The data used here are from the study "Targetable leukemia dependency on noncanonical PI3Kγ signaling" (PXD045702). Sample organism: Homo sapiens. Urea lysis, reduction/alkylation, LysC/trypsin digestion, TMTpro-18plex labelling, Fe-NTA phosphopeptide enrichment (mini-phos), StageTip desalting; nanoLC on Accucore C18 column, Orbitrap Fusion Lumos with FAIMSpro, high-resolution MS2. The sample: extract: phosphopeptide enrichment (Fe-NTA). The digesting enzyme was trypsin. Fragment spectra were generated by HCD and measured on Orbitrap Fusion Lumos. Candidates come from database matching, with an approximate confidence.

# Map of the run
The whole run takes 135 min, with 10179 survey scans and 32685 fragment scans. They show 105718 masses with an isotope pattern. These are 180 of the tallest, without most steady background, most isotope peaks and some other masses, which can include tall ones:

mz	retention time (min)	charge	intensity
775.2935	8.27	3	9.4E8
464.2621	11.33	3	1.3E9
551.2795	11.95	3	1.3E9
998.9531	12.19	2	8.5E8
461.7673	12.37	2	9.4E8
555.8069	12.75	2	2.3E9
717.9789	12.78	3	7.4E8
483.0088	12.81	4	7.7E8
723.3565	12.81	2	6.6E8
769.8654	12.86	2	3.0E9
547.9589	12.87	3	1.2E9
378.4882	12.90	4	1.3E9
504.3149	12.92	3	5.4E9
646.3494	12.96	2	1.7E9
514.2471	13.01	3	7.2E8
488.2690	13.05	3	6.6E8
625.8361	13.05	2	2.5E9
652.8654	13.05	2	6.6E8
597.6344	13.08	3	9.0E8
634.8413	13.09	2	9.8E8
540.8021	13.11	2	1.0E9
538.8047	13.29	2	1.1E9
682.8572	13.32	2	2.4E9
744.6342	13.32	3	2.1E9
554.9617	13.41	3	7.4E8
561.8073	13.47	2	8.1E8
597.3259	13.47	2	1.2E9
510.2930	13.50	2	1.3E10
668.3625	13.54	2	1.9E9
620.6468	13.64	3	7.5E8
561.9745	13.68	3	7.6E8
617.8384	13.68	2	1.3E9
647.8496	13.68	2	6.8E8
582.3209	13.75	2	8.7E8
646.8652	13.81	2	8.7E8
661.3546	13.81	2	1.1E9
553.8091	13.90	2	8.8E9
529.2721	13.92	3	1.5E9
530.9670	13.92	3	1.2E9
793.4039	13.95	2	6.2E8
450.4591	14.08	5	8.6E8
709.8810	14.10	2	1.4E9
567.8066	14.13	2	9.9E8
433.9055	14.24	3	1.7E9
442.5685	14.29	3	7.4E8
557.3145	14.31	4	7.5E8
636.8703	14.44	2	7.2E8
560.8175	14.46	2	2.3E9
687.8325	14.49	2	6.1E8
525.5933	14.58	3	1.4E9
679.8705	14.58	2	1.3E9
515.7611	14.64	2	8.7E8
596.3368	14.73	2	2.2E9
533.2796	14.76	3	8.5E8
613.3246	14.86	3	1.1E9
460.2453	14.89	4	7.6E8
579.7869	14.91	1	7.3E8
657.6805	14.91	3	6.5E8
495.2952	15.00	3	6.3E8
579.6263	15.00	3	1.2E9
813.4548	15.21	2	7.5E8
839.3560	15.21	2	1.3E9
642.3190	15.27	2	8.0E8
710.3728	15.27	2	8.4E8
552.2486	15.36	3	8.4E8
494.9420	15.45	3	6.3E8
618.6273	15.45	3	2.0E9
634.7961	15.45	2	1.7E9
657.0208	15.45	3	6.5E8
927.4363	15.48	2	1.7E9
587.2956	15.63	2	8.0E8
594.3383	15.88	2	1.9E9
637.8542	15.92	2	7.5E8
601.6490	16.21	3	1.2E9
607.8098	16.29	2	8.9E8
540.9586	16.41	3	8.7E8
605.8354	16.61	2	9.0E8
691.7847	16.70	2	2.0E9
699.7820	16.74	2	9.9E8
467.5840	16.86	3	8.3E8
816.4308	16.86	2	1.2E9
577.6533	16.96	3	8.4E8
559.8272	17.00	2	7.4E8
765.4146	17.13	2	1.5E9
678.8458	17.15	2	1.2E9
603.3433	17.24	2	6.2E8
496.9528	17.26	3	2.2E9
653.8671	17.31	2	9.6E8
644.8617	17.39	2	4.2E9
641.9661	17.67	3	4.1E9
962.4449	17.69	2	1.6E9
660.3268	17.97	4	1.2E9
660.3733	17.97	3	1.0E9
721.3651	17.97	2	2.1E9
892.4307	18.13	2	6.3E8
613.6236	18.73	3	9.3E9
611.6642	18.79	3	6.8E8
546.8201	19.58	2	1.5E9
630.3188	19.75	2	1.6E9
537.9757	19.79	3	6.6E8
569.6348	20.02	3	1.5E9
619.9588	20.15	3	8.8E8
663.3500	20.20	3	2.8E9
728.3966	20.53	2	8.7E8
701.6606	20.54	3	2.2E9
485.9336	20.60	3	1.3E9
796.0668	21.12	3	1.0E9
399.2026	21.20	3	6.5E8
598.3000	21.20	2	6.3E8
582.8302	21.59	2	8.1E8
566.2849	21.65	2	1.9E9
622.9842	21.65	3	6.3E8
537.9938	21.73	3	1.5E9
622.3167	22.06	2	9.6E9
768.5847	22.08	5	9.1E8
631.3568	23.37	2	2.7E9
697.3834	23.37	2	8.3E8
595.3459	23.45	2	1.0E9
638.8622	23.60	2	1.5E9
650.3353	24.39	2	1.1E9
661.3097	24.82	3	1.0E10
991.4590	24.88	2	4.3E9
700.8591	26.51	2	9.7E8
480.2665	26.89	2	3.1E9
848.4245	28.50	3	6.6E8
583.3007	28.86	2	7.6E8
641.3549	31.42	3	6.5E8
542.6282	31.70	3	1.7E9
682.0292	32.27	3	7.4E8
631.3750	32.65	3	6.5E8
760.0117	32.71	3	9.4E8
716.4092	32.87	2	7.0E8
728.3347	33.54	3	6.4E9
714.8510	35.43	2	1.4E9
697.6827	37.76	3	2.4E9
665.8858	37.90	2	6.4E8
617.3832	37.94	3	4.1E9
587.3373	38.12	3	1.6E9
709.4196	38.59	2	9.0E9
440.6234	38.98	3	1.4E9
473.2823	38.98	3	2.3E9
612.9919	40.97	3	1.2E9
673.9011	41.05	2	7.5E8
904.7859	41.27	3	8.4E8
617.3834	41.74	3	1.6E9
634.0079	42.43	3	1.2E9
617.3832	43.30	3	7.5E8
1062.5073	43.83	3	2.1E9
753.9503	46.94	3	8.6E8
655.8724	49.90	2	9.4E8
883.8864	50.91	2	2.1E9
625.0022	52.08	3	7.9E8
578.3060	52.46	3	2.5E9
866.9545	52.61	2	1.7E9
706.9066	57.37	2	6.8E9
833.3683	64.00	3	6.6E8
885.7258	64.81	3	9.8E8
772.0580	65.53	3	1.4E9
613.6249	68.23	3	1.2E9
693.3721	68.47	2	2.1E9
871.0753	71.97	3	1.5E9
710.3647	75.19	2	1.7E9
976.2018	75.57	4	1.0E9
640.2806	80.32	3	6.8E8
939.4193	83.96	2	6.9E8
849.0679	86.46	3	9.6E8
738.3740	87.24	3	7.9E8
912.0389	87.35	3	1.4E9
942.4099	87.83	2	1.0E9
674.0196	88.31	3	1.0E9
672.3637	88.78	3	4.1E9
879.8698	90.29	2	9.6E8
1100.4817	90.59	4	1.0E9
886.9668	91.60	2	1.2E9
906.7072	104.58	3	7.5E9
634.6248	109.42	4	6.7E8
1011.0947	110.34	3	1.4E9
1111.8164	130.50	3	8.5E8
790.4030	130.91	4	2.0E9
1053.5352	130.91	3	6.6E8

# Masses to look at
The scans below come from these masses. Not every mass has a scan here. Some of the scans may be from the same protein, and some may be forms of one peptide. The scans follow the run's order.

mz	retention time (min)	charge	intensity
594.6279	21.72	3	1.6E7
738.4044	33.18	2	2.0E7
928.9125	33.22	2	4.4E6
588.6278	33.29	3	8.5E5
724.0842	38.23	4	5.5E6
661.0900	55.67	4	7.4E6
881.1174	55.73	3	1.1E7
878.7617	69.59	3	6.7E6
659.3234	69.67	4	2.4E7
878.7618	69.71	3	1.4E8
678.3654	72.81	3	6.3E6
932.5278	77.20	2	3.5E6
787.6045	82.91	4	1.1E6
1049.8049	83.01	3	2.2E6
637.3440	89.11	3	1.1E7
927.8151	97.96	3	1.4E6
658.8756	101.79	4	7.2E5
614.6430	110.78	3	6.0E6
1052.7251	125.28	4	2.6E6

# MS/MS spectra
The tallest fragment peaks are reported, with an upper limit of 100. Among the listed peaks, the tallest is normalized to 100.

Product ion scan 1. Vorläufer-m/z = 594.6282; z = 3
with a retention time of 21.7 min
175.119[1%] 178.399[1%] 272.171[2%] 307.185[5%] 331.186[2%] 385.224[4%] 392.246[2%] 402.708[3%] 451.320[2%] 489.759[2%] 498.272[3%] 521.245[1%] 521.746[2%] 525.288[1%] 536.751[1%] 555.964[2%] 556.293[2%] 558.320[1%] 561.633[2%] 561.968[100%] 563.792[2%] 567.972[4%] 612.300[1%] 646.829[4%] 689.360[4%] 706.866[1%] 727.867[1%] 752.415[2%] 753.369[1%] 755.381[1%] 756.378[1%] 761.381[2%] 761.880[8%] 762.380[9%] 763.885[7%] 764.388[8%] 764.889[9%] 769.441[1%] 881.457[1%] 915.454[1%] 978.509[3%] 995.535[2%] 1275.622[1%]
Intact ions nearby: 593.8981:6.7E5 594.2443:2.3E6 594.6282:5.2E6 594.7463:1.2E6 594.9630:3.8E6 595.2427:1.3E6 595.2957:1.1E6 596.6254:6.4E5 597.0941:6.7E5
Shortlist:
1. (tmtpro)-SPS(ph)MPENLNRPR - 98%
From: M-phase inducer phosphatase 3 (CDC25C, P30307)
Ions assigned: y1+ (175.119) | y2+ (272.171) | y6++ (385.224) | b1+ (392.246) | y8-NH3++ (489.759) | y8++ (498.272) | y4-NH3+ (525.288) | b3-H3PO4+ (558.320) | p-H3PO4+++ (561.968) | y9++ (563.792) | y11-H3PO4++ (646.829) | b4-H3PO4+ (689.360) | b10-H3PO4++ (706.866) | y6-NH3+ (752.415) | y6+ (769.441) | y7-NH3+ (881.457) | b6-H3PO4+ (915.454) | y8-NH3+ (978.509) | y8+ (995.535)

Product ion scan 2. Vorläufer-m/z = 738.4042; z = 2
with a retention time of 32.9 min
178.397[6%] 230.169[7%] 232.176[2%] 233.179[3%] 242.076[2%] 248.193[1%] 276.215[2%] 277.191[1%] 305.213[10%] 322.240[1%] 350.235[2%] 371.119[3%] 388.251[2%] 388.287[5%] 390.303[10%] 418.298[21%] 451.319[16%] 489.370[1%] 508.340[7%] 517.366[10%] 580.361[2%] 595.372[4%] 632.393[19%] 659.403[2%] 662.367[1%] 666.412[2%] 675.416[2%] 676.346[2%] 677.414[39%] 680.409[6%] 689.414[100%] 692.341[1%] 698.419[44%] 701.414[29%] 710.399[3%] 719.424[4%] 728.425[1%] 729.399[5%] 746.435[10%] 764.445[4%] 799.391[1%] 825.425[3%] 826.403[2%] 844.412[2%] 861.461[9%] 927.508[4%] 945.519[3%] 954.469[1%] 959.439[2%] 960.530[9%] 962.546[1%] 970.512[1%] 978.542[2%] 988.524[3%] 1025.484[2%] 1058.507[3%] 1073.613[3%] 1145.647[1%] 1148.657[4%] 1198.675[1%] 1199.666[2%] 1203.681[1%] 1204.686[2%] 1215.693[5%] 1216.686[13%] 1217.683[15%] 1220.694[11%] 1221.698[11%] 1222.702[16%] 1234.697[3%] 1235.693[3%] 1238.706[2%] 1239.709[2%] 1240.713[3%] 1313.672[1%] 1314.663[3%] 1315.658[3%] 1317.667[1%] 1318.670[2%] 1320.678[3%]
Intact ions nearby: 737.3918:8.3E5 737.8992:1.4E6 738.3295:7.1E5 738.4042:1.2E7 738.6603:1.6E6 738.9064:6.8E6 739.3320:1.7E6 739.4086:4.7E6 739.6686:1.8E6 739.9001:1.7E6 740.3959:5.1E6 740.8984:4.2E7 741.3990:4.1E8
Shortlist:
1. (tmtpro)-IVDS(ph)PEK(tmtpro) - 99%
From: Kinetochore protein Nuf2 (NUF2, Q9BZD4)
Ions assigned: whole tag (305.213) | a1+ (390.303) | b1+ (418.298) | y1+ (451.319) | a2+ (489.370) | b2+ (517.366) | y2+ (580.361) | b3+ (632.393) | y3-H2O+ (659.403) | y3+ (677.414) | p-H3PO4++ (689.414) | b4-H3PO4+ (701.414) | p-H2O++ (729.399) | y4-H3PO4+ (746.435) | b4+ (799.391) | y4-H2O+ (826.403) | y4+ (844.412) | y5-H3PO4+ (861.461) | b6-H3PO4+ (927.508) | y5+ (959.439) | y6-H3PO4+ (960.530) | b6+ (1025.484) | y6+ (1058.507)

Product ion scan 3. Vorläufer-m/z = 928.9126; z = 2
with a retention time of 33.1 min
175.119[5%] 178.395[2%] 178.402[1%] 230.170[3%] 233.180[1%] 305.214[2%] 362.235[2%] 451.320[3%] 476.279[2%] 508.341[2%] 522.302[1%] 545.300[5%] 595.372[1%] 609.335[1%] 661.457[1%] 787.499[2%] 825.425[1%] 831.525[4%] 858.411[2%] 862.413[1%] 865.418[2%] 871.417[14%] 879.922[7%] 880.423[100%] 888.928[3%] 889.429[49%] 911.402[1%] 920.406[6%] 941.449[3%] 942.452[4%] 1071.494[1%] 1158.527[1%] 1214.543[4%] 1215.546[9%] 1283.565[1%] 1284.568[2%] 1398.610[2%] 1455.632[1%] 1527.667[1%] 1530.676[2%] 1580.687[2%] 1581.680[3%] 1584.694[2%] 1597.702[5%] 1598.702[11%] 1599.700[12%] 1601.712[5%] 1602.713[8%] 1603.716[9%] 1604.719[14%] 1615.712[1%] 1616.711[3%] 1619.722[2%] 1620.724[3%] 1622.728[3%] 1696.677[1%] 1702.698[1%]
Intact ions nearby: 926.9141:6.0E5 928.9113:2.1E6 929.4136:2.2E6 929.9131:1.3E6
Shortlist:
1. (tmtpro)-GNS(ph)GSEAC(cam)TSSFLR - 98%
From: Zinc finger protein 106 (ZNF106, Q9H2Y7)
Ions assigned: y1+ (175.119) | whole tag (305.214) | b1+ (362.235) | b2+ (476.279) | y4+ (522.302) | b3-H3PO4+ (545.300) | y5+ (609.335) | p-H3PO4++ (879.922) | b7-H3PO4+ (889.429) | y8+ (941.449) | y11+ (1214.543) | y12-H3PO4+ (1283.565)

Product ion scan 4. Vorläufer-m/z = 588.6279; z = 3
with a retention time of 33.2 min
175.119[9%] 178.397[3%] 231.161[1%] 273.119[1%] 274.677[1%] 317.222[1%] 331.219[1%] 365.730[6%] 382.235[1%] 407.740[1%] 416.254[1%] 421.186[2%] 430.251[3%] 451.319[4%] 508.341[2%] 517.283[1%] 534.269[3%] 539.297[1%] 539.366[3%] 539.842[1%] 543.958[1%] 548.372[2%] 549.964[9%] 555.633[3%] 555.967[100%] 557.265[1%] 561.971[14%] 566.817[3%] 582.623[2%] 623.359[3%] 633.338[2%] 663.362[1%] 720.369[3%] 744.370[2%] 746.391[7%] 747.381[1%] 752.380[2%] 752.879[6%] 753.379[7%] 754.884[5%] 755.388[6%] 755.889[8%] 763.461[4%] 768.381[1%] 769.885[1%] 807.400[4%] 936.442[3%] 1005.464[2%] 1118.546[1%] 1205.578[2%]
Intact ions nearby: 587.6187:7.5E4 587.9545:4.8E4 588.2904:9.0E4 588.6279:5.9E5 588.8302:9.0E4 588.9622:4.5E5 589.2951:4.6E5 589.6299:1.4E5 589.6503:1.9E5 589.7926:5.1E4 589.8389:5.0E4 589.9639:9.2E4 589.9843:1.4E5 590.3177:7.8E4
Shortlist:
1. (tmtpro)-RSLS(ph)ESSVIMDR - 99%
From: Zinc finger protein 106 (ZNF106, Q9H2Y7)
Ions assigned: y1+ (175.119) | b1++ (231.161) | y2-NH3+ (273.119) | b2++ (274.677) | b3++ (331.219) | b4-H3PO4++ (365.730) | y3+ (421.186) | b5-H3PO4++ (430.251) | b7-H3PO4++ (517.283) | y4+ (534.269) | p-H3PO4+++ (555.967) | b7-H2O++ (557.265) | b8-H3PO4++ (566.817) | p-H2O+++ (582.623) | b9-H3PO4++ (623.359) | y5+ (633.338) | y6+ (720.369) | b11-H3PO4++ (746.391) | y7+ (807.400) | y8+ (936.442) | y9-H3PO4+ (1005.464) | y10-H3PO4+ (1118.546) | y11-H3PO4+ (1205.578)

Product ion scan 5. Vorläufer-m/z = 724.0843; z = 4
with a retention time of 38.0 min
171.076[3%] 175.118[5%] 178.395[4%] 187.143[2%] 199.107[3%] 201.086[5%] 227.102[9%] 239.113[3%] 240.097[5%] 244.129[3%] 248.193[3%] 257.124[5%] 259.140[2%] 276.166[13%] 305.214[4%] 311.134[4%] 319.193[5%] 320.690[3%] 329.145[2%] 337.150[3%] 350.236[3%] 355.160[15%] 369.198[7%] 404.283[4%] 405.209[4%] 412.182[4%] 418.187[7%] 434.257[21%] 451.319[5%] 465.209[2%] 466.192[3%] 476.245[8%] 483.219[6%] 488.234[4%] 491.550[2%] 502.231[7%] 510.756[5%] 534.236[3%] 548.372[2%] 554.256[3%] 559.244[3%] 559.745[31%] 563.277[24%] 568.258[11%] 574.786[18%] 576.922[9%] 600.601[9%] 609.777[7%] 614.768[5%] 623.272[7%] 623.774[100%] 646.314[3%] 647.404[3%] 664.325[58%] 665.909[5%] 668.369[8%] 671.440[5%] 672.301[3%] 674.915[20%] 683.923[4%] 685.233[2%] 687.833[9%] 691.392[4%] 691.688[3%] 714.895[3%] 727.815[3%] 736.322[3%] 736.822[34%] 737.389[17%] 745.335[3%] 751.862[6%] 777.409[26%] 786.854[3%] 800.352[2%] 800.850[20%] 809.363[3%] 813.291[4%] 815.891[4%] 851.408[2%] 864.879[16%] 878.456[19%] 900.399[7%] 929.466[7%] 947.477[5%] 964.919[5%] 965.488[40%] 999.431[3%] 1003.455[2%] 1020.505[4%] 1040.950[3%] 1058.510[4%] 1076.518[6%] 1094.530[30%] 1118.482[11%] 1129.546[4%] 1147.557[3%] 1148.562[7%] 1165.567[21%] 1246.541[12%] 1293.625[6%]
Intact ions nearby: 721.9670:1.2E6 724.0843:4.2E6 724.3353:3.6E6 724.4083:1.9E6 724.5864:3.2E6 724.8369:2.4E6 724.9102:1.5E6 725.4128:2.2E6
Shortlist:
1. (tmtpro)-EPHS(ph)PADQPEQQAESTLTSAETR - 99%
From: Zinc finger protein 106 (ZNF106, Q9H2Y7)
Ions assigned: y1+ (175.118) | int PE-CO (199.107) | int AE (201.086) | int PE (227.102) | int QQ (257.124) | y2-NH3+ (259.140) | y2+ (276.166) | whole tag (305.214) | int QAE-H2O (311.134) | int QAE (329.145) | int QPE-H2O (337.150) | int QPE (355.160) | b4-H3PO4++ (369.198) | y3+ (405.209) | int PADQ (412.182) | b4++ (418.187) | b1+ (434.257) | y4+ (476.245) | int QPEQ (483.219) | b6++ (502.231) | b7-H3PO4++ (510.756) | int PEQQA (554.256) | b7++ (559.745) | y5+ (563.277) | b8-H3PO4++ (574.786) | b8-H2O++ (614.768) | b8++ (623.774) | y6-H2O+ (646.314) | y6+ (664.325) | b3+ (668.369) | b9++ (672.301) | int PHS(ph)PAD (685.233) | b10-H3PO4++ (687.833) | b10-H2O++ (727.815) | b10++ (736.822) | b4-H3PO4+ (737.389) | b11-H3PO4++ (751.862) | y7+ (777.409) | b11++ (800.850) | b12-H3PO4++ (815.891) | b13-H3PO4++ (851.408) | b12++ (864.879) | y8+ (878.456) | b13++ (900.399) | y9-H2O+ (947.477) | b14++ (964.919) | y9+ (965.488) | b15-H2O++ (999.431) | b6+ (1003.455) | b7-H3PO4+ (1020.505) | y10-H2O+ (1076.518) | y10+ (1094.530) | b7+ (1118.482) | y11-H2O+ (1147.557) | b8-H3PO4+ (1148.562) | y11+ (1165.567) | b8+ (1246.541) | y12+ (1293.625)

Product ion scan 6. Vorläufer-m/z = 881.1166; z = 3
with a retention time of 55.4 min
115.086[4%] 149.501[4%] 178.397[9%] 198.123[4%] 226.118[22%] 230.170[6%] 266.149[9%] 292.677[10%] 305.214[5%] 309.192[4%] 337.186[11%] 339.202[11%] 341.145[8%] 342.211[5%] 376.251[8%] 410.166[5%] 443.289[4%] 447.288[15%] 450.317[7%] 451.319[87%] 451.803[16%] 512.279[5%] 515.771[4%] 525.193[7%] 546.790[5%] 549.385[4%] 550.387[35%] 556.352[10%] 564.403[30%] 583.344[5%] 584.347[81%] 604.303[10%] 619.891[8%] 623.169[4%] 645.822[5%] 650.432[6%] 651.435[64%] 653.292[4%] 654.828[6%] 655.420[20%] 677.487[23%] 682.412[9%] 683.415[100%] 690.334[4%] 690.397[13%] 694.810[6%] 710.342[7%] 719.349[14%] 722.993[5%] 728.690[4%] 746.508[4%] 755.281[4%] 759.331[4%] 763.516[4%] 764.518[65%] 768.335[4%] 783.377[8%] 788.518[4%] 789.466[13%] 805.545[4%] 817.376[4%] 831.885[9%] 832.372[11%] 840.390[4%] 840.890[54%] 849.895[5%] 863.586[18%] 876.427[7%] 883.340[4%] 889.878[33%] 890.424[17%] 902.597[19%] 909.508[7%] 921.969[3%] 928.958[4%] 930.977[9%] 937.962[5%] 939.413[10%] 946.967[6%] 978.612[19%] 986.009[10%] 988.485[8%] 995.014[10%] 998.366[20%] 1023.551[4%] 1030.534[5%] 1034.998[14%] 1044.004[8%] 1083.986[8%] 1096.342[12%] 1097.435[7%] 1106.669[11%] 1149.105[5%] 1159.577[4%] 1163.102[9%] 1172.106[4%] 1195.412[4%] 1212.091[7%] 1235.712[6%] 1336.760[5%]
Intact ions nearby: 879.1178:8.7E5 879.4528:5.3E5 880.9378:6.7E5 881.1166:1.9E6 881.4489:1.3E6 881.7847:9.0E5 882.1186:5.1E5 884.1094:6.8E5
Shortlist:
1. (tmtpro)-AAHVPENS(ph)DTEQDVLTVK(tmtpro) - 99%
From: Zinc finger protein 106 (ZNF106, Q9H2Y7)
Ions assigned: b3++ (292.677) | whole tag (305.214) | int PEN (341.145) | b4++ (342.211) | b1+ (376.251) | b2+ (447.288) | y1+ (451.319) | b7++ (512.279) | b8-H3PO4++ (546.790) | y2+ (550.387) | a3+ (556.352) | b3+ (584.347) | b9-H3PO4++ (604.303) | int PENS(ph)D (623.169) | y3+ (651.435) | b9++ (653.292) | b10-H3PO4++ (654.828) | a4+ (655.420) | b4+ (683.415) | b10-H2O++ (694.810) | b11-H3PO4++ (719.349) | y4-H2O+ (746.508) | b11-H2O++ (759.331) | y4+ (764.518) | b11++ (768.335) | b12-H3PO4++ (783.377) | b12++ (832.372) | b13-H3PO4++ (840.890) | y5+ (863.586) | b13++ (889.878) | b14-H3PO4++ (890.424) | b6+ (909.508) | y14-H3PO4++ (930.977) | b14++ (939.413) | b15-H3PO4++ (946.967) | y6+ (978.612) | b7+ (1023.551) | y7+ (1106.669) | y8+ (1235.712) | y9+ (1336.760)

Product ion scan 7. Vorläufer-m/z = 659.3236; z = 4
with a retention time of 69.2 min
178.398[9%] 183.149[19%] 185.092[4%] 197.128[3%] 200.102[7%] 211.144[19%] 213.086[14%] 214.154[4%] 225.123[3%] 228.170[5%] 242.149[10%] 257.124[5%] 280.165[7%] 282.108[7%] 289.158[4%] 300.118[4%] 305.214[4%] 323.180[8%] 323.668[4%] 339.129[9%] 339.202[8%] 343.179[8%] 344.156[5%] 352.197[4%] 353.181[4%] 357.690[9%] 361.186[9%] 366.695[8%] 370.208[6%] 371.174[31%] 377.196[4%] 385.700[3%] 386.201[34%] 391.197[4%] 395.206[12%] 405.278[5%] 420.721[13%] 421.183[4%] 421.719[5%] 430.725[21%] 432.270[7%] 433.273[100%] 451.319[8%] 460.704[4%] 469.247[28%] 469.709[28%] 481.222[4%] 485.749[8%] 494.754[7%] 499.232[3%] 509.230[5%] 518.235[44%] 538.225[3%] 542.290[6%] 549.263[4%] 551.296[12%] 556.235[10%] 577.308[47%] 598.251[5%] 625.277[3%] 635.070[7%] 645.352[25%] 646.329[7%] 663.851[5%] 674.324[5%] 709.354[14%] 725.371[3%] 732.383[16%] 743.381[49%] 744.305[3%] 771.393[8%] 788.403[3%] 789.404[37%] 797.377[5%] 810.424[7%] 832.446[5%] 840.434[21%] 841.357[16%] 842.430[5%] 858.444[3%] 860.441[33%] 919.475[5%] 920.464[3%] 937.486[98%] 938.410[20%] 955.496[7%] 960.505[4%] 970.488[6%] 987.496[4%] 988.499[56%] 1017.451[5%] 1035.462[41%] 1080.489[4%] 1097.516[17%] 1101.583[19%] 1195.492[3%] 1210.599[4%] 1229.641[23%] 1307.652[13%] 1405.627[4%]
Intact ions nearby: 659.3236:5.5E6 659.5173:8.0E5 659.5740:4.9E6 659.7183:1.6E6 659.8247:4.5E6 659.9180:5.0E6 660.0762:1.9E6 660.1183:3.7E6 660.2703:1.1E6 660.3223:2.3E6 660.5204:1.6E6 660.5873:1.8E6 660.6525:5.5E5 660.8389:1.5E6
Shortlist:
1. (tmtpro)-QPDSGAQIQPLC(cam)PPPS(ph)PGTFR - 99%
From: Isoform 3 of Protein Niban 3 (NIBAN3, Q86XR2-3) (or a close relative)
Ions assigned: int PL-CO (183.149) | int PD-CO (185.092) | int AQ (200.102) | int PL (211.144) | int PD (213.086) | int QI-CO (214.154) | int QI (242.149) | int GAQ (257.124) | int PDS-H2O (282.108) | y5++ (289.158) | int PDS (300.118) | whole tag (305.214) | y6-H3PO4++ (323.668) | int IQP (339.202) | int SGAQ (344.156) | int QIQ (370.208) | int PLC(cam) (371.174) | a1+ (405.278) | y8-H3PO4++ (420.721) | y7++ (421.183) | b1+ (433.273) | y8-H2O++ (460.704) | y9-H3PO4++ (469.247) | y8++ (469.709) | int QPLC(cam) (499.232) | y9-H2O++ (509.230) | y9++ (518.235) | y10-H3PO4++ (549.263) | int PDSGAQ (556.235) | y5+ (577.308) | y10++ (598.251) | b3+ (645.352) | y6-H3PO4+ (646.329) | b4+ (732.383) | y7-H3PO4+ (743.381) | y6+ (744.305) | b5-H2O+ (771.393) | b5+ (789.404) | a6+ (832.446) | y8-H3PO4+ (840.434) | y7+ (841.357) | b6-H2O+ (842.430) | b6+ (860.441) | y9-H3PO4+ (937.486) | y8+ (938.410) | a7+ (960.505) | b7-H2O+ (970.488) | b7+ (988.499) | y9-H2O+ (1017.451) | y9+ (1035.462) | y10-H3PO4+ (1097.516) | b8+ (1101.583) | y10+ (1195.492) | y11-H3PO4+ (1210.599) | b9+ (1229.641) | y12-H3PO4+ (1307.652) | y12+ (1405.627)

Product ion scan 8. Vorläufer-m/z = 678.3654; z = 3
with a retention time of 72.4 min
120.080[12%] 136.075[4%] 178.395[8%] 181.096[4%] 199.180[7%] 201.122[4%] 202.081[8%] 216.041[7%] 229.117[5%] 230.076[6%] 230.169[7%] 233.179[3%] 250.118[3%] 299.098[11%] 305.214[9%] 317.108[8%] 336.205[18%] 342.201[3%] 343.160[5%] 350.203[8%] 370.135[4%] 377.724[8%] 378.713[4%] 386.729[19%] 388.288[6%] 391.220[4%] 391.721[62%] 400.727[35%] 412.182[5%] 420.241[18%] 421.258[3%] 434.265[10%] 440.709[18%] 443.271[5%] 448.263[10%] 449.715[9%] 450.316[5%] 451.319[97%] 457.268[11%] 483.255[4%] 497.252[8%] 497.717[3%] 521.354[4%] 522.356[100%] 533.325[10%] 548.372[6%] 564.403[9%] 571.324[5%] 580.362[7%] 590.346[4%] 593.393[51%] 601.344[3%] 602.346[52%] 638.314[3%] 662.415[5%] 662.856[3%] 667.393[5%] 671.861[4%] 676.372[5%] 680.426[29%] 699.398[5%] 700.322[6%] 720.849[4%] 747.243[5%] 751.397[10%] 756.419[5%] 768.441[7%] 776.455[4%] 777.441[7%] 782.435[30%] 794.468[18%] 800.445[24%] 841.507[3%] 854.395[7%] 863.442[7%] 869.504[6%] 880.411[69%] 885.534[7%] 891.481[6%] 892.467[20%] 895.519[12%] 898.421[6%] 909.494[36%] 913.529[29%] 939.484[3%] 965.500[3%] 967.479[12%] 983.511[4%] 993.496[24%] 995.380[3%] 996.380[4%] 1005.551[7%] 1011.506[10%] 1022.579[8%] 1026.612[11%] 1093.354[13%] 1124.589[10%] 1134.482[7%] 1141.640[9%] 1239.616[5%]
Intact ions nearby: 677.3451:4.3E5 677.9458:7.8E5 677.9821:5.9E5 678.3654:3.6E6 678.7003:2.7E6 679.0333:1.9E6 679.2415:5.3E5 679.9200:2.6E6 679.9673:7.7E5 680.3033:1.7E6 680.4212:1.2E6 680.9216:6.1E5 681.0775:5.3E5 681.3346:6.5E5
Shortlist:
1. (tmtpro)-DLS(ph)PTLIDNSAAK(tmtpro) - 99%
From: CTTNBP2 N-terminal-like protein (CTTNBP2NL, Q9P2B4)
Ions assigned: int ID-CO (201.122) | int NS (202.081) | int ID (229.117) | int DN (230.076) | int DNS-H2O (299.098) | whole tag (305.214) | int DNS (317.108) | int LID (342.201) | int IDN (343.160) | b1+ (420.241) | y1+ (451.319) | y2+ (522.356) | b2+ (533.325) | y3+ (593.393) | b3-H3PO4+ (602.346) | y4-H2O+ (662.415) | y4+ (680.426) | b4-H3PO4+ (699.398) | b3+ (700.322) | y5-H2O+ (776.455) | y5-NH3+ (777.441) | y5+ (794.468) | b5-H3PO4+ (800.445) | b5-H2O+ (880.411) | y6-H2O+ (891.481) | y6-NH3+ (892.467) | b5+ (898.421) | y6+ (909.494) | b6-H3PO4+ (913.529) | a6+ (983.511) | b6-H2O+ (993.496) | y7-NH3+ (1005.551) | b6+ (1011.506) | y7+ (1022.579) | b7-H3PO4+ (1026.612) | b7+ (1124.589) | b8-H3PO4+ (1141.640) | b8+ (1239.616)

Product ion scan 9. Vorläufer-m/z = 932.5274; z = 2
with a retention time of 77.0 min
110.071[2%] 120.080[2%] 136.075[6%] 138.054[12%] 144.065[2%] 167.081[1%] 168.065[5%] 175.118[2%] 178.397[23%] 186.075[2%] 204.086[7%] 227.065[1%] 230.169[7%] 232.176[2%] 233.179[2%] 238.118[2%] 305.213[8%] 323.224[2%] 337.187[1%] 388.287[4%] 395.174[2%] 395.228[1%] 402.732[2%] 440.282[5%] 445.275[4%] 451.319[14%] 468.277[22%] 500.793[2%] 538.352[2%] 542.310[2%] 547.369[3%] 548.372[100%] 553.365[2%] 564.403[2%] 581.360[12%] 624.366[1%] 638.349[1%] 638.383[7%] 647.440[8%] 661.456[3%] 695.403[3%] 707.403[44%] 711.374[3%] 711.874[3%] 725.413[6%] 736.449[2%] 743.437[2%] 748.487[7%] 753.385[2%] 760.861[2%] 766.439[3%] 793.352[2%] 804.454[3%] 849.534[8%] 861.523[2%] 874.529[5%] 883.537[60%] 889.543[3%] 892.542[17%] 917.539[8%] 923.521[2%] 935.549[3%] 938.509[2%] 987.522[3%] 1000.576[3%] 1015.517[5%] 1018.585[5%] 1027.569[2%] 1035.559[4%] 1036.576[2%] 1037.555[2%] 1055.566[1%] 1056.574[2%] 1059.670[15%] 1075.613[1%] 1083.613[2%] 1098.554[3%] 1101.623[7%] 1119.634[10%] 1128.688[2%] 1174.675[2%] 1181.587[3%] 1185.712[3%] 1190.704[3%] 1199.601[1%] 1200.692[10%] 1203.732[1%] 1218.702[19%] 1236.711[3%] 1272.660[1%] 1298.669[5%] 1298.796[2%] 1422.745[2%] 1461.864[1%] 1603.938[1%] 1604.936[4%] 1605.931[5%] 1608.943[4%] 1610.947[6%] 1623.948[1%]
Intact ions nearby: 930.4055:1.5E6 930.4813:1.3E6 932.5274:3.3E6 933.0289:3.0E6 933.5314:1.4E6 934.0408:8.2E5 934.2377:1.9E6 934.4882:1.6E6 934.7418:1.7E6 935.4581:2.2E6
Shortlist:
1. (tmtpro)-YLGS(ph)PITTVPK(tmtpro) - 99%
From: M-phase inducer phosphatase 3 (CDC25C, P30307)
Ions assigned: imm Y (136.075) | whole tag (305.213) | a1+ (440.282) | y1+ (451.319) | b1+ (468.277) | y2+ (548.372) | a2+ (553.365) | b2+ (581.360) | b3+ (638.383) | y3+ (647.440) | b4-H3PO4+ (707.403) | y4+ (748.487) | b5-H3PO4+ (804.454) | y5+ (849.534) | p-H3PO4++ (883.537) | b6-H3PO4+ (917.539) | p-H2O++ (923.521) | a6+ (987.522) | b6+ (1015.517) | b7-H3PO4+ (1018.585) | y7+ (1059.670) | b7-H2O+ (1098.554) | b8-H3PO4+ (1119.634) | y8-H3PO4+ (1128.688) | y9-H3PO4+ (1185.712) | b8-H2O+ (1199.601) | b9-H3PO4+ (1218.702) | b9-H2O+ (1298.669) | y10-H3PO4+ (1298.796)

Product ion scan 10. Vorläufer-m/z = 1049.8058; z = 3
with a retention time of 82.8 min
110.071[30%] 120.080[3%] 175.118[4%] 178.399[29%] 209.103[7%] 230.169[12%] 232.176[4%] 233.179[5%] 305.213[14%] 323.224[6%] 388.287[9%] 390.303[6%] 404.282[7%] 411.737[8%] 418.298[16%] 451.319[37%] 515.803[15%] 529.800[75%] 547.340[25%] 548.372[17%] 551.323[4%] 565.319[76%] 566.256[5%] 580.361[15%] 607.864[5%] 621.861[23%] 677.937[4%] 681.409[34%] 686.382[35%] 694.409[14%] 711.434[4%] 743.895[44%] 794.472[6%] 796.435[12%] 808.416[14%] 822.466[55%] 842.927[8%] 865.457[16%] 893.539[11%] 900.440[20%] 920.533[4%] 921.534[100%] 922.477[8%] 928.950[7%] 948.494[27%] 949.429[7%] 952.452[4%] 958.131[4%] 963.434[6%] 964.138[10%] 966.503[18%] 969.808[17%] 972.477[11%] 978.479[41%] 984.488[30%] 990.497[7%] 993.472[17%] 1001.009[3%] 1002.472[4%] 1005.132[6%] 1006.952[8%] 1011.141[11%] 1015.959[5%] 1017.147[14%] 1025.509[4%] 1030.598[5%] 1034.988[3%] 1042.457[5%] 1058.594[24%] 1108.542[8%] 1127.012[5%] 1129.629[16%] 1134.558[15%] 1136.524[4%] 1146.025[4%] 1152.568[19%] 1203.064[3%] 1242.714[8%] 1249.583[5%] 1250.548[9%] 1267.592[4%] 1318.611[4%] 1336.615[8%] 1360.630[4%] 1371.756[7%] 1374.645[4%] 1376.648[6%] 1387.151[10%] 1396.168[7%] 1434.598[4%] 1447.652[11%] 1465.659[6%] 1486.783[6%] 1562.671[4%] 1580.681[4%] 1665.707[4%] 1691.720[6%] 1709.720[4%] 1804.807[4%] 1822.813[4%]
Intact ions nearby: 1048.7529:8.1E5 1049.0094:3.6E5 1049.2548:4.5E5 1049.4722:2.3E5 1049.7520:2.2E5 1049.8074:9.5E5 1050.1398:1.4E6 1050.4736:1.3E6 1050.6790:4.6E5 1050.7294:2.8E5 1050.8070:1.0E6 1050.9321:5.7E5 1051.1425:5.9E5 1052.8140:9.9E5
Shortlist:
1. (tmtpro)-IEFQVHALEDES(ph)DGETS(ph)DTEK(tmtpro) - 99%
From: Zinc finger protein 106 (ZNF106, Q9H2Y7)
Ions assigned: imm H (110.071) | imm F (120.080) | int HA (209.103) | whole tag (305.213) | a1+ (390.303) | b1+ (418.298) | y1+ (451.319) | b6++ (529.800) | b2+ (547.340) | b7++ (565.319) | y2+ (580.361) | b8++ (621.861) | y3+ (681.409) | b9++ (686.382) | b3+ (694.409) | b10++ (743.895) | a4+ (794.472) | y4+ (796.435) | b11++ (808.416) | b4+ (822.466) | b12-H3PO4++ (842.927) | y5-H3PO4+ (865.457) | a5+ (893.539) | b13-H3PO4++ (900.440) | b5+ (921.534) | b14-H3PO4++ (928.950) | b13++ (949.429) | y5+ (963.434) | y6-H3PO4+ (966.503) | b15-H3PO4++ (993.472) | p-H3PO4+++ (1017.147) | a6+ (1030.598) | b15++ (1042.457) | b6+ (1058.594) | b7+ (1129.629) | y8-H3PO4+ (1152.568) | b8+ (1242.714) | y8+ (1250.548) | y9-H3PO4+ (1267.592) | b9+ (1371.756) | y10-H3PO4+ (1434.598) | b10+ (1486.783)

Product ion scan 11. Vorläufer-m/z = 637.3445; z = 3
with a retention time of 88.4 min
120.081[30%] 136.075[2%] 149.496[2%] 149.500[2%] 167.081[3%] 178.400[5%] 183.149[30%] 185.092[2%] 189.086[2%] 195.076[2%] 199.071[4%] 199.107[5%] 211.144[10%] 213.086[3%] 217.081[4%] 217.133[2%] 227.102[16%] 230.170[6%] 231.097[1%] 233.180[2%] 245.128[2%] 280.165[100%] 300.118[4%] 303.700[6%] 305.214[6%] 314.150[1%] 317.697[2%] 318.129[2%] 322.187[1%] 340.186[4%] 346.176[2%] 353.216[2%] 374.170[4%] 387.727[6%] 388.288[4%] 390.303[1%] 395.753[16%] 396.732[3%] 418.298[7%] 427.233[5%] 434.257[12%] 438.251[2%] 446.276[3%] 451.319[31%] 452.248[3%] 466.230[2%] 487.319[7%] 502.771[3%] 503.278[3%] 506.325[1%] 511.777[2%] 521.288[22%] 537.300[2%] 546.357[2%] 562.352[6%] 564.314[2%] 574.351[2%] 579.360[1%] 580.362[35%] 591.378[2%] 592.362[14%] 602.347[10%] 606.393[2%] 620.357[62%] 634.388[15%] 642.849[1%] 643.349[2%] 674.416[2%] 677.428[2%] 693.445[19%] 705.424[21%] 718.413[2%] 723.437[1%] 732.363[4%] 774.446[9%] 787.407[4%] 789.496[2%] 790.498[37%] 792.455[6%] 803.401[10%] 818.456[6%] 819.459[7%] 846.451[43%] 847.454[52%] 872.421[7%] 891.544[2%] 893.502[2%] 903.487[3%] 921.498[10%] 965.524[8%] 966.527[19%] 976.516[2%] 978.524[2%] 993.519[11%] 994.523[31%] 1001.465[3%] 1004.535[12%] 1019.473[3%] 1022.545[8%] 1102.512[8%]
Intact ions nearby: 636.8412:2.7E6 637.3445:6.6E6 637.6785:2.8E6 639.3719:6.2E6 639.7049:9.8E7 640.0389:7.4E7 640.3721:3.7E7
Shortlist:
1. (tmtpro)-LS(ph)FASETPLEK(tmtpro) - 99%
From: Zinc finger protein 106 (ZNF106, Q9H2Y7)
Ions assigned: imm F (120.081) | int SET-H2O (300.118) | whole tag (305.214) | int SET (318.129) | int PLE (340.186) | a1+ (390.303) | y4++ (395.753) | b1+ (418.298) | y5++ (446.276) | y1+ (451.319) | b2-H3PO4+ (487.319) | y2-H2O+ (562.352) | y2+ (580.362) | b3-H3PO4+ (634.388) | y3+ (693.445) | b4-H3PO4+ (705.424) | b3+ (732.363) | y4+ (790.498) | b5-H3PO4+ (792.455) | b4+ (803.401) | b5-H2O+ (872.421) | y5+ (891.544) | b6-H3PO4+ (921.498) | b6-H2O+ (1001.465) | b6+ (1019.473) | b7-H3PO4+ (1022.545) | b7-H2O+ (1102.512)

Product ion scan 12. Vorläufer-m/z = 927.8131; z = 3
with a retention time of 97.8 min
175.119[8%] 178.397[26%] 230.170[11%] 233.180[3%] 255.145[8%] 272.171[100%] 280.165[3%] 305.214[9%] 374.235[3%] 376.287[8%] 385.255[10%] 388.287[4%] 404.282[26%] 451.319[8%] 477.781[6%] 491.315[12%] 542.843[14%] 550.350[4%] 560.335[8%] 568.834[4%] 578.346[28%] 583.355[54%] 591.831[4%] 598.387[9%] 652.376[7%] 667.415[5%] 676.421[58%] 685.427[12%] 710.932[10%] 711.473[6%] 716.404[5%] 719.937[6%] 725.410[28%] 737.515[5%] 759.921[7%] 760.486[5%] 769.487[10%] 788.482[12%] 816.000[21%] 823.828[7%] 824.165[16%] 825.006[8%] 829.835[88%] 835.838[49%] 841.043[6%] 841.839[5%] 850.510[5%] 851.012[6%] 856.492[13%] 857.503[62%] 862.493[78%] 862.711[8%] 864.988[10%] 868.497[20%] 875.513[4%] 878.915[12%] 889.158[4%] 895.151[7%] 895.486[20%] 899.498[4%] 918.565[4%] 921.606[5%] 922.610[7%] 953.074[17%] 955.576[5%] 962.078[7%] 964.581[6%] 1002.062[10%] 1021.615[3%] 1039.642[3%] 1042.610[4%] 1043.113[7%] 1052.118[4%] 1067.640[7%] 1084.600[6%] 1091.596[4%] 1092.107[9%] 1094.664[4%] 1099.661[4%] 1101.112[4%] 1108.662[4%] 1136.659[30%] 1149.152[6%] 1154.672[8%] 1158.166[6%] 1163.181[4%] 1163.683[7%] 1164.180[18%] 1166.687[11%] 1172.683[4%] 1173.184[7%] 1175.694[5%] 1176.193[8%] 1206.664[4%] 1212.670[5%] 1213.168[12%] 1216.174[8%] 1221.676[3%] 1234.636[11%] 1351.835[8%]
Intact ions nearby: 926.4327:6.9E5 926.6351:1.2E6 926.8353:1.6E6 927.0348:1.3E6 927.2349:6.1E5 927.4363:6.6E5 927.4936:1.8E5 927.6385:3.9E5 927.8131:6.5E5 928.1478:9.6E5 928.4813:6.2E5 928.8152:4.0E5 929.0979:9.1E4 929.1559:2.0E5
Shortlist:
1. (tmtpro)-VSSPLS(ph)PLS(ph)PGIK(tmtpro)S(ph)PTIPR - 98%
From: CTTNBP2 N-terminal-like protein (CTTNBP2NL, Q9P2B4)
Ions assigned: y1+ (175.119) | y2-NH3+ (255.145) | y2+ (272.171) | whole tag (305.214) | a1+ (376.287) | y3+ (385.255) | b1+ (404.282) | b2+ (491.315) | y7-H3PO4++ (542.843) | a3+ (550.350) | b3-H2O+ (560.335) | b3+ (578.346) | y5+ (583.355) | y7++ (591.831) | y6-H3PO4+ (652.376) | y10-H3PO4++ (676.421) | y10-H2O++ (716.404) | y10++ (725.410) | y11-H3PO4++ (759.921) | a5+ (760.486) | b5+ (788.482) | b6-H3PO4+ (857.503) | y13-H3PO4++ (864.988) | p-H3PO4+++ (895.151) | p-H3PO4+++ isotope (895.486) | b8-H3PO4+ (1067.640) | b9-H3PO4+ (1234.636) | y10-H3PO4+ (1351.835)

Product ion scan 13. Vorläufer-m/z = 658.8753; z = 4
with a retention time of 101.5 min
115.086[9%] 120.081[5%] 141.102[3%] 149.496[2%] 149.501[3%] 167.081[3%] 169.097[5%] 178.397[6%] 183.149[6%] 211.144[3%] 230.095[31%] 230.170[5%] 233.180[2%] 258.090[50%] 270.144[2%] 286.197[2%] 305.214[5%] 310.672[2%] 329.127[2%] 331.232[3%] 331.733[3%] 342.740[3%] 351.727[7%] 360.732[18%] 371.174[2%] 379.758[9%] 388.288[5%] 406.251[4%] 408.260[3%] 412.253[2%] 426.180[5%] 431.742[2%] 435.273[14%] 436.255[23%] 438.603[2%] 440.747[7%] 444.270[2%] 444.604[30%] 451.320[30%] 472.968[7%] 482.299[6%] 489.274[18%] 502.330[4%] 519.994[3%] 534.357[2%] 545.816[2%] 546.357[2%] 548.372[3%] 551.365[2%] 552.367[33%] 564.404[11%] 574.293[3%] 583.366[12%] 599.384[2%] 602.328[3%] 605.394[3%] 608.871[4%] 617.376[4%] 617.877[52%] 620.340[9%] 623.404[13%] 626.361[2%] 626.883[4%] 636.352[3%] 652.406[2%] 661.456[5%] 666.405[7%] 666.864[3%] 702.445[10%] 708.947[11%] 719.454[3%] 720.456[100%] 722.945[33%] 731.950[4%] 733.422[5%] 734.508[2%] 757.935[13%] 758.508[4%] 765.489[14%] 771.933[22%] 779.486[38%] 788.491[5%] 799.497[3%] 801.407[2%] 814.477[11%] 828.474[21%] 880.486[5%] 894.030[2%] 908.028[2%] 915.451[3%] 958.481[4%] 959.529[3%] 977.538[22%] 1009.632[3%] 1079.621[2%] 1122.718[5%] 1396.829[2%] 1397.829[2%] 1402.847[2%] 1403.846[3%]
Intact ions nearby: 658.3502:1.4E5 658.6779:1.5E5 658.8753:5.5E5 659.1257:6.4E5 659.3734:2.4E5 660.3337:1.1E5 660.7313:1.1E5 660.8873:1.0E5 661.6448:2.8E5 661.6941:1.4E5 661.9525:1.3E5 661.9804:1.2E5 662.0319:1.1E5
Shortlist:
1. (tmtpro)-MPSLK(tmtpro)S(ph)PLLPC(cam)PATK(tmtpro) - 99%
From: Zinc finger protein 106 (ZNF106, Q9H2Y7)
Ions assigned: int PA-CO (141.102) | int PA (169.097) | int PL-CO (183.149) | int PL (211.144) | int PC(cam)-CO (230.095) | int PC(cam) (258.090) | int PAT (270.144) | whole tag (305.214) | int C(cam)PA (329.127) | y4-H2O++ (351.727) | y4++ (360.732) | int LPC(cam) (371.174) | a1+ (408.260) | int PC(cam)PA (426.180) | y5-H2O++ (431.742) | b1+ (436.255) | y5++ (440.747) | y1+ (451.320) | y6++ (489.274) | y2-H2O+ (534.357) | y7++ (545.816) | y2+ (552.367) | b5++ (583.366) | b3-H2O+ (602.328) | y3-H2O+ (605.394) | b6-H3PO4++ (617.877) | b3+ (620.340) | y3+ (623.404) | b7-H3PO4++ (666.405) | b6++ (666.864) | y4-H2O+ (702.445) | y4+ (720.456) | b8-H3PO4++ (722.945) | b4+ (733.422) | b8++ (771.933) | b9-H3PO4++ (779.486) | b9++ (828.474) | y5+ (880.486) | b11-H3PO4++ (908.028) | y6-H2O+ (959.529) | y6+ (977.538)

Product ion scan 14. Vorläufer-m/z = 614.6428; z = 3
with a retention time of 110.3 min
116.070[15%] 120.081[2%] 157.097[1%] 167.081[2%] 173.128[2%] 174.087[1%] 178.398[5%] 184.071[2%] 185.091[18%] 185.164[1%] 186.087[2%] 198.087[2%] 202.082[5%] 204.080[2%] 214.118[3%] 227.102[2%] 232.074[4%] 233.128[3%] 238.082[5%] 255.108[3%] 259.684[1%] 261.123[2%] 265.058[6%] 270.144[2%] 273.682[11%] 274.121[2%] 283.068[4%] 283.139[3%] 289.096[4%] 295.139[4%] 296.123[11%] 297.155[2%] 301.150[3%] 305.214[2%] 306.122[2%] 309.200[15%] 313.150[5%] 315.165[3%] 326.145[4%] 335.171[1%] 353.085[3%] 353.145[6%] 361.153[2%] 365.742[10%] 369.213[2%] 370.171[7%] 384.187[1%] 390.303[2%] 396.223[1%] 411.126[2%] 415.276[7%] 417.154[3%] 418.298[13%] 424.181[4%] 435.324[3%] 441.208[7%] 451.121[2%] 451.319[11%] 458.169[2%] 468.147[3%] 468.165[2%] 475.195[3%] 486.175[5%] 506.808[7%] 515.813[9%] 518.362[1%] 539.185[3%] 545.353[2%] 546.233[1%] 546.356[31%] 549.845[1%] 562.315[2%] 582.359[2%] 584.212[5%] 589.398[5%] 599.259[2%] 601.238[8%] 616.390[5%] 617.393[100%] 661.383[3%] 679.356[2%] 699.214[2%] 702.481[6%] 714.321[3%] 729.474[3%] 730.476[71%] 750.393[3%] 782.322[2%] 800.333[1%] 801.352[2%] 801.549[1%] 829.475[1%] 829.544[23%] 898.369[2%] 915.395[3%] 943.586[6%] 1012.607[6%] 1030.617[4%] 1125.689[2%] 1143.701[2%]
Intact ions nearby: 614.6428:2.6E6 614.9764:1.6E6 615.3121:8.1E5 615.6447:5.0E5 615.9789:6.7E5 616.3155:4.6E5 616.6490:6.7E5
Shortlist:
1. (tmtpro)-LQALVNSLC(cam)AGQS(ph)P - 99%
From: Nicotinate phosphoribosyltransferase (NAPRT, Q6XQN6)
Ions assigned: y1+ (116.070) | int NS-CO (174.087) | int NS-H2O (184.071) | y2-H3PO4+ (185.091) | int GQ (186.087) | int NS (202.082) | int C(cam)A-CO (204.080) | int VN (214.118) | int C(cam)A (232.074) | y2-H2O+ (265.058) | int LC(cam) (274.121) | y2+ (283.068) | int VNS-H2O (283.139) | int C(cam)AG (289.096) | int NSL-H2O (297.155) | int VNS (301.150) | whole tag (305.214) | y3-H3PO4+ (313.150) | int NSL (315.165) | int GQS(ph) (353.085) | int SLC(cam) (361.153) | y4-H3PO4+ (370.171) | a1+ (390.303) | y3+ (411.126) | int C(cam)AGQ (417.154) | b1+ (418.298) | y5-H3PO4+ (441.208) | y4-NH3+ (451.121) | y4+ (468.147) | int NSLC(cam) (475.195) | a2+ (518.362) | y5+ (539.185) | b2+ (546.356) | a3+ (589.398) | y6-H3PO4+ (601.238) | b3+ (617.393) | y6+ (699.214) | a4+ (702.481) | y7-H3PO4+ (714.321) | b4+ (730.476) | y8-H3PO4+ (801.352) | a5+ (801.549) | b5+ (829.544) | y9-H3PO4+ (915.395) | b6+ (943.586) | b7-H2O+ (1012.607) | b7+ (1030.617) | b8-H2O+ (1125.689) | b8+ (1143.701)

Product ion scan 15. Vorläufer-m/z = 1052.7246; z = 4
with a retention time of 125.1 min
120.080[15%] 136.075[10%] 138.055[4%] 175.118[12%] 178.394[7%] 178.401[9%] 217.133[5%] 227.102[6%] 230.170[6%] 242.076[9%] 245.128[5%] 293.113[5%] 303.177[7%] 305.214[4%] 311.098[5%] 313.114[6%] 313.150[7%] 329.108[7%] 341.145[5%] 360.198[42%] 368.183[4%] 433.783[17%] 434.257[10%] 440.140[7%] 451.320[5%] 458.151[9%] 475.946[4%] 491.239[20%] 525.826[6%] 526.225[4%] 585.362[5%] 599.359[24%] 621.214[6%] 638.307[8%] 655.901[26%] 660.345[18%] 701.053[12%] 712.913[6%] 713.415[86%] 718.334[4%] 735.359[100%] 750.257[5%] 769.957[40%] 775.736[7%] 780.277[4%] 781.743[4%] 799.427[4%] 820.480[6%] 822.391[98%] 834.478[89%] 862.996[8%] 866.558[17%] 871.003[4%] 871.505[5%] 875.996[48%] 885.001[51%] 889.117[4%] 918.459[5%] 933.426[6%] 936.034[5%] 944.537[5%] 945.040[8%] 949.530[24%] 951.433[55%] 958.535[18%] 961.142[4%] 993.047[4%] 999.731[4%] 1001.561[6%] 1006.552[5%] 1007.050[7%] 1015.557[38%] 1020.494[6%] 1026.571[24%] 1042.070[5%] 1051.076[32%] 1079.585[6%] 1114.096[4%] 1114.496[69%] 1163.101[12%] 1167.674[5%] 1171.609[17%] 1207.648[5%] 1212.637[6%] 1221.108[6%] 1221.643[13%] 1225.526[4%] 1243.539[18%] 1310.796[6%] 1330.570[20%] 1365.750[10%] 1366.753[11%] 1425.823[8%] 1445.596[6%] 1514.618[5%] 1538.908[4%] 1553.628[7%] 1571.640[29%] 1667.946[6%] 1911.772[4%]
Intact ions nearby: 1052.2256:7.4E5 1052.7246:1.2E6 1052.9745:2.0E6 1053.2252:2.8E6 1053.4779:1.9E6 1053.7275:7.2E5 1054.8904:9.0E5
Shortlist:
1. (tmtpro)-EK(tmtpro)PSFIDLETFNAGS(ph)DVGS(ph)DSEYESPFMGGAR - 95%
2. (tmtpro)-EK(tmtpro)PSFIDLET(ph)FNAGSDVGS(ph)DSEYESPFMGGAR - 5%
The peaks do not settle the modification site.
From: Zinc transporter ZIP3 (SLC39A3, Q9BRY0)
Ions assigned, taking the likeliest candidate: imm F (120.080) | imm Y (136.075) | y1+ (175.118) | int PF-CO (217.133) | int PF (245.128) | int EY (293.113) | y3+ (303.177) | whole tag (305.214) | y4+ (360.198) | y7++ (368.183) | b2++ (433.783) | b1+ (434.257) | y5+ (491.239) | b4++ (525.826) | b5++ (599.359) | y6+ (638.307) | b6++ (655.901) | b7++ (713.415) | y7-NH3+ (718.334) | y7+ (735.359) | b8++ (769.957) | y8+ (822.391) | b9++ (834.478) | b2+ (866.558) | b10-H2O++ (875.996) | b10++ (885.001) | y9-H2O+ (933.426) | b11-H2O++ (949.530) | y9+ (951.433) | b11++ (958.535) | b12-H2O++ (1006.552) | b12-NH3++ (1007.050) | b12++ (1015.557) | b13-H2O++ (1042.070) | b13++ (1051.076) | b14++ (1079.585) | b15-H3PO4++ (1114.096) | y10+ (1114.496) | b16-H3PO4++ (1171.609) | y11-H2O+ (1225.526) | y11+ (1243.539) | b6+ (1310.796) | y12+ (1330.570) | b7+ (1425.823) | y13+ (1445.596) | y14-H3PO4+ (1514.618) | b8+ (1538.908) | y15-H3PO4+ (1571.640) | b9+ (1667.946)

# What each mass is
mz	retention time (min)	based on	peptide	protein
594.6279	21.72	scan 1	(tmtpro)-SPS(ph)MPENLNRPR	CDC25C
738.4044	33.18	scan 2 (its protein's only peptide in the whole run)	(tmtpro)-IVDS(ph)PEK(tmtpro)	NUF2 (rests on one peptide)
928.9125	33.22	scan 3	(tmtpro)-GNS(ph)GSEAC(cam)TSSFLR	ZNF106
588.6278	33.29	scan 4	(tmtpro)-RSLS(ph)ESSVIMDR	ZNF106
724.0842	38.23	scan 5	(tmtpro)-EPHS(ph)PADQPEQQAESTLTSAETR	ZNF106
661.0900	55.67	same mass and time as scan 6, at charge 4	(tmtpro)-AAHVPENS(ph)DTEQDVLTVK(tmtpro)	ZNF106
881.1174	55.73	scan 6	(tmtpro)-AAHVPENS(ph)DTEQDVLTVK(tmtpro)	ZNF106
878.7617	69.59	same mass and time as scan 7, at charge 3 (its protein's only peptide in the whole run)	(tmtpro)-QPDSGAQIQPLC(cam)PPPS(ph)PGTFR	NIBAN3 (or a close relative) (rests on one peptide)
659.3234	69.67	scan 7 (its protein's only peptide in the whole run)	(tmtpro)-QPDSGAQIQPLC(cam)PPPS(ph)PGTFR	NIBAN3 (or a close relative) (rests on one peptide)
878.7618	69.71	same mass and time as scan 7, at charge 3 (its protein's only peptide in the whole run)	(tmtpro)-QPDSGAQIQPLC(cam)PPPS(ph)PGTFR	NIBAN3 (or a close relative) (rests on one peptide)
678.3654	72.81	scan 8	(tmtpro)-DLS(ph)PTLIDNSAAK(tmtpro)	CTTNBP2NL
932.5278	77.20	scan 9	(tmtpro)-YLGS(ph)PITTVPK(tmtpro)	CDC25C
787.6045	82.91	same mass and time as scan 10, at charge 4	(tmtpro)-IEFQVHALEDES(ph)DGETS(ph)DTEK(tmtpro)	ZNF106
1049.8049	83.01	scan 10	(tmtpro)-IEFQVHALEDES(ph)DGETS(ph)DTEK(tmtpro)	ZNF106
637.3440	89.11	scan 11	(tmtpro)-LS(ph)FASETPLEK(tmtpro)	ZNF106
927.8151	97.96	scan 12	(tmtpro)-VSSPLS(ph)PLS(ph)PGIK(tmtpro)S(ph)PTIPR	CTTNBP2NL
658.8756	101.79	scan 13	(tmtpro)-MPSLK(tmtpro)S(ph)PLLPC(cam)PATK(tmtpro)	ZNF106
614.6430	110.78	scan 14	(tmtpro)-LQALVNSLC(cam)AGQS(ph)P	NAPRT
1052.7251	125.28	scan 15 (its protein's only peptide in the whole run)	(tmtpro)-EK(tmtpro)PSFIDLETFNAGS(ph)DVGS(ph)DSEYESPFMGGAR (site uncertain)	SLC39A3 (rests on one peptide)

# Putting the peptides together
- Scans 1 and 9: 2 peptides of M-phase inducer phosphatase 3 (CDC25C, P30307). These scans cover residues 165-175 and 214-225 of its 473 residues.
- Scans 3, 4, 5, 6, 10, 11 and 13: 7 peptides of Zinc finger protein 106 (ZNF106, Q9H2Y7). These scans cover residues 447-461, 579-599, 858-869, 1300-1347 and 1363-1380 of its 1883 residues.
- Scans 8 and 12: 2 peptides of CTTNBP2 N-terminal-like protein (CTTNBP2NL, Q9P2B4). These scans cover residues 486-498 and 555-573 of its 639 residues.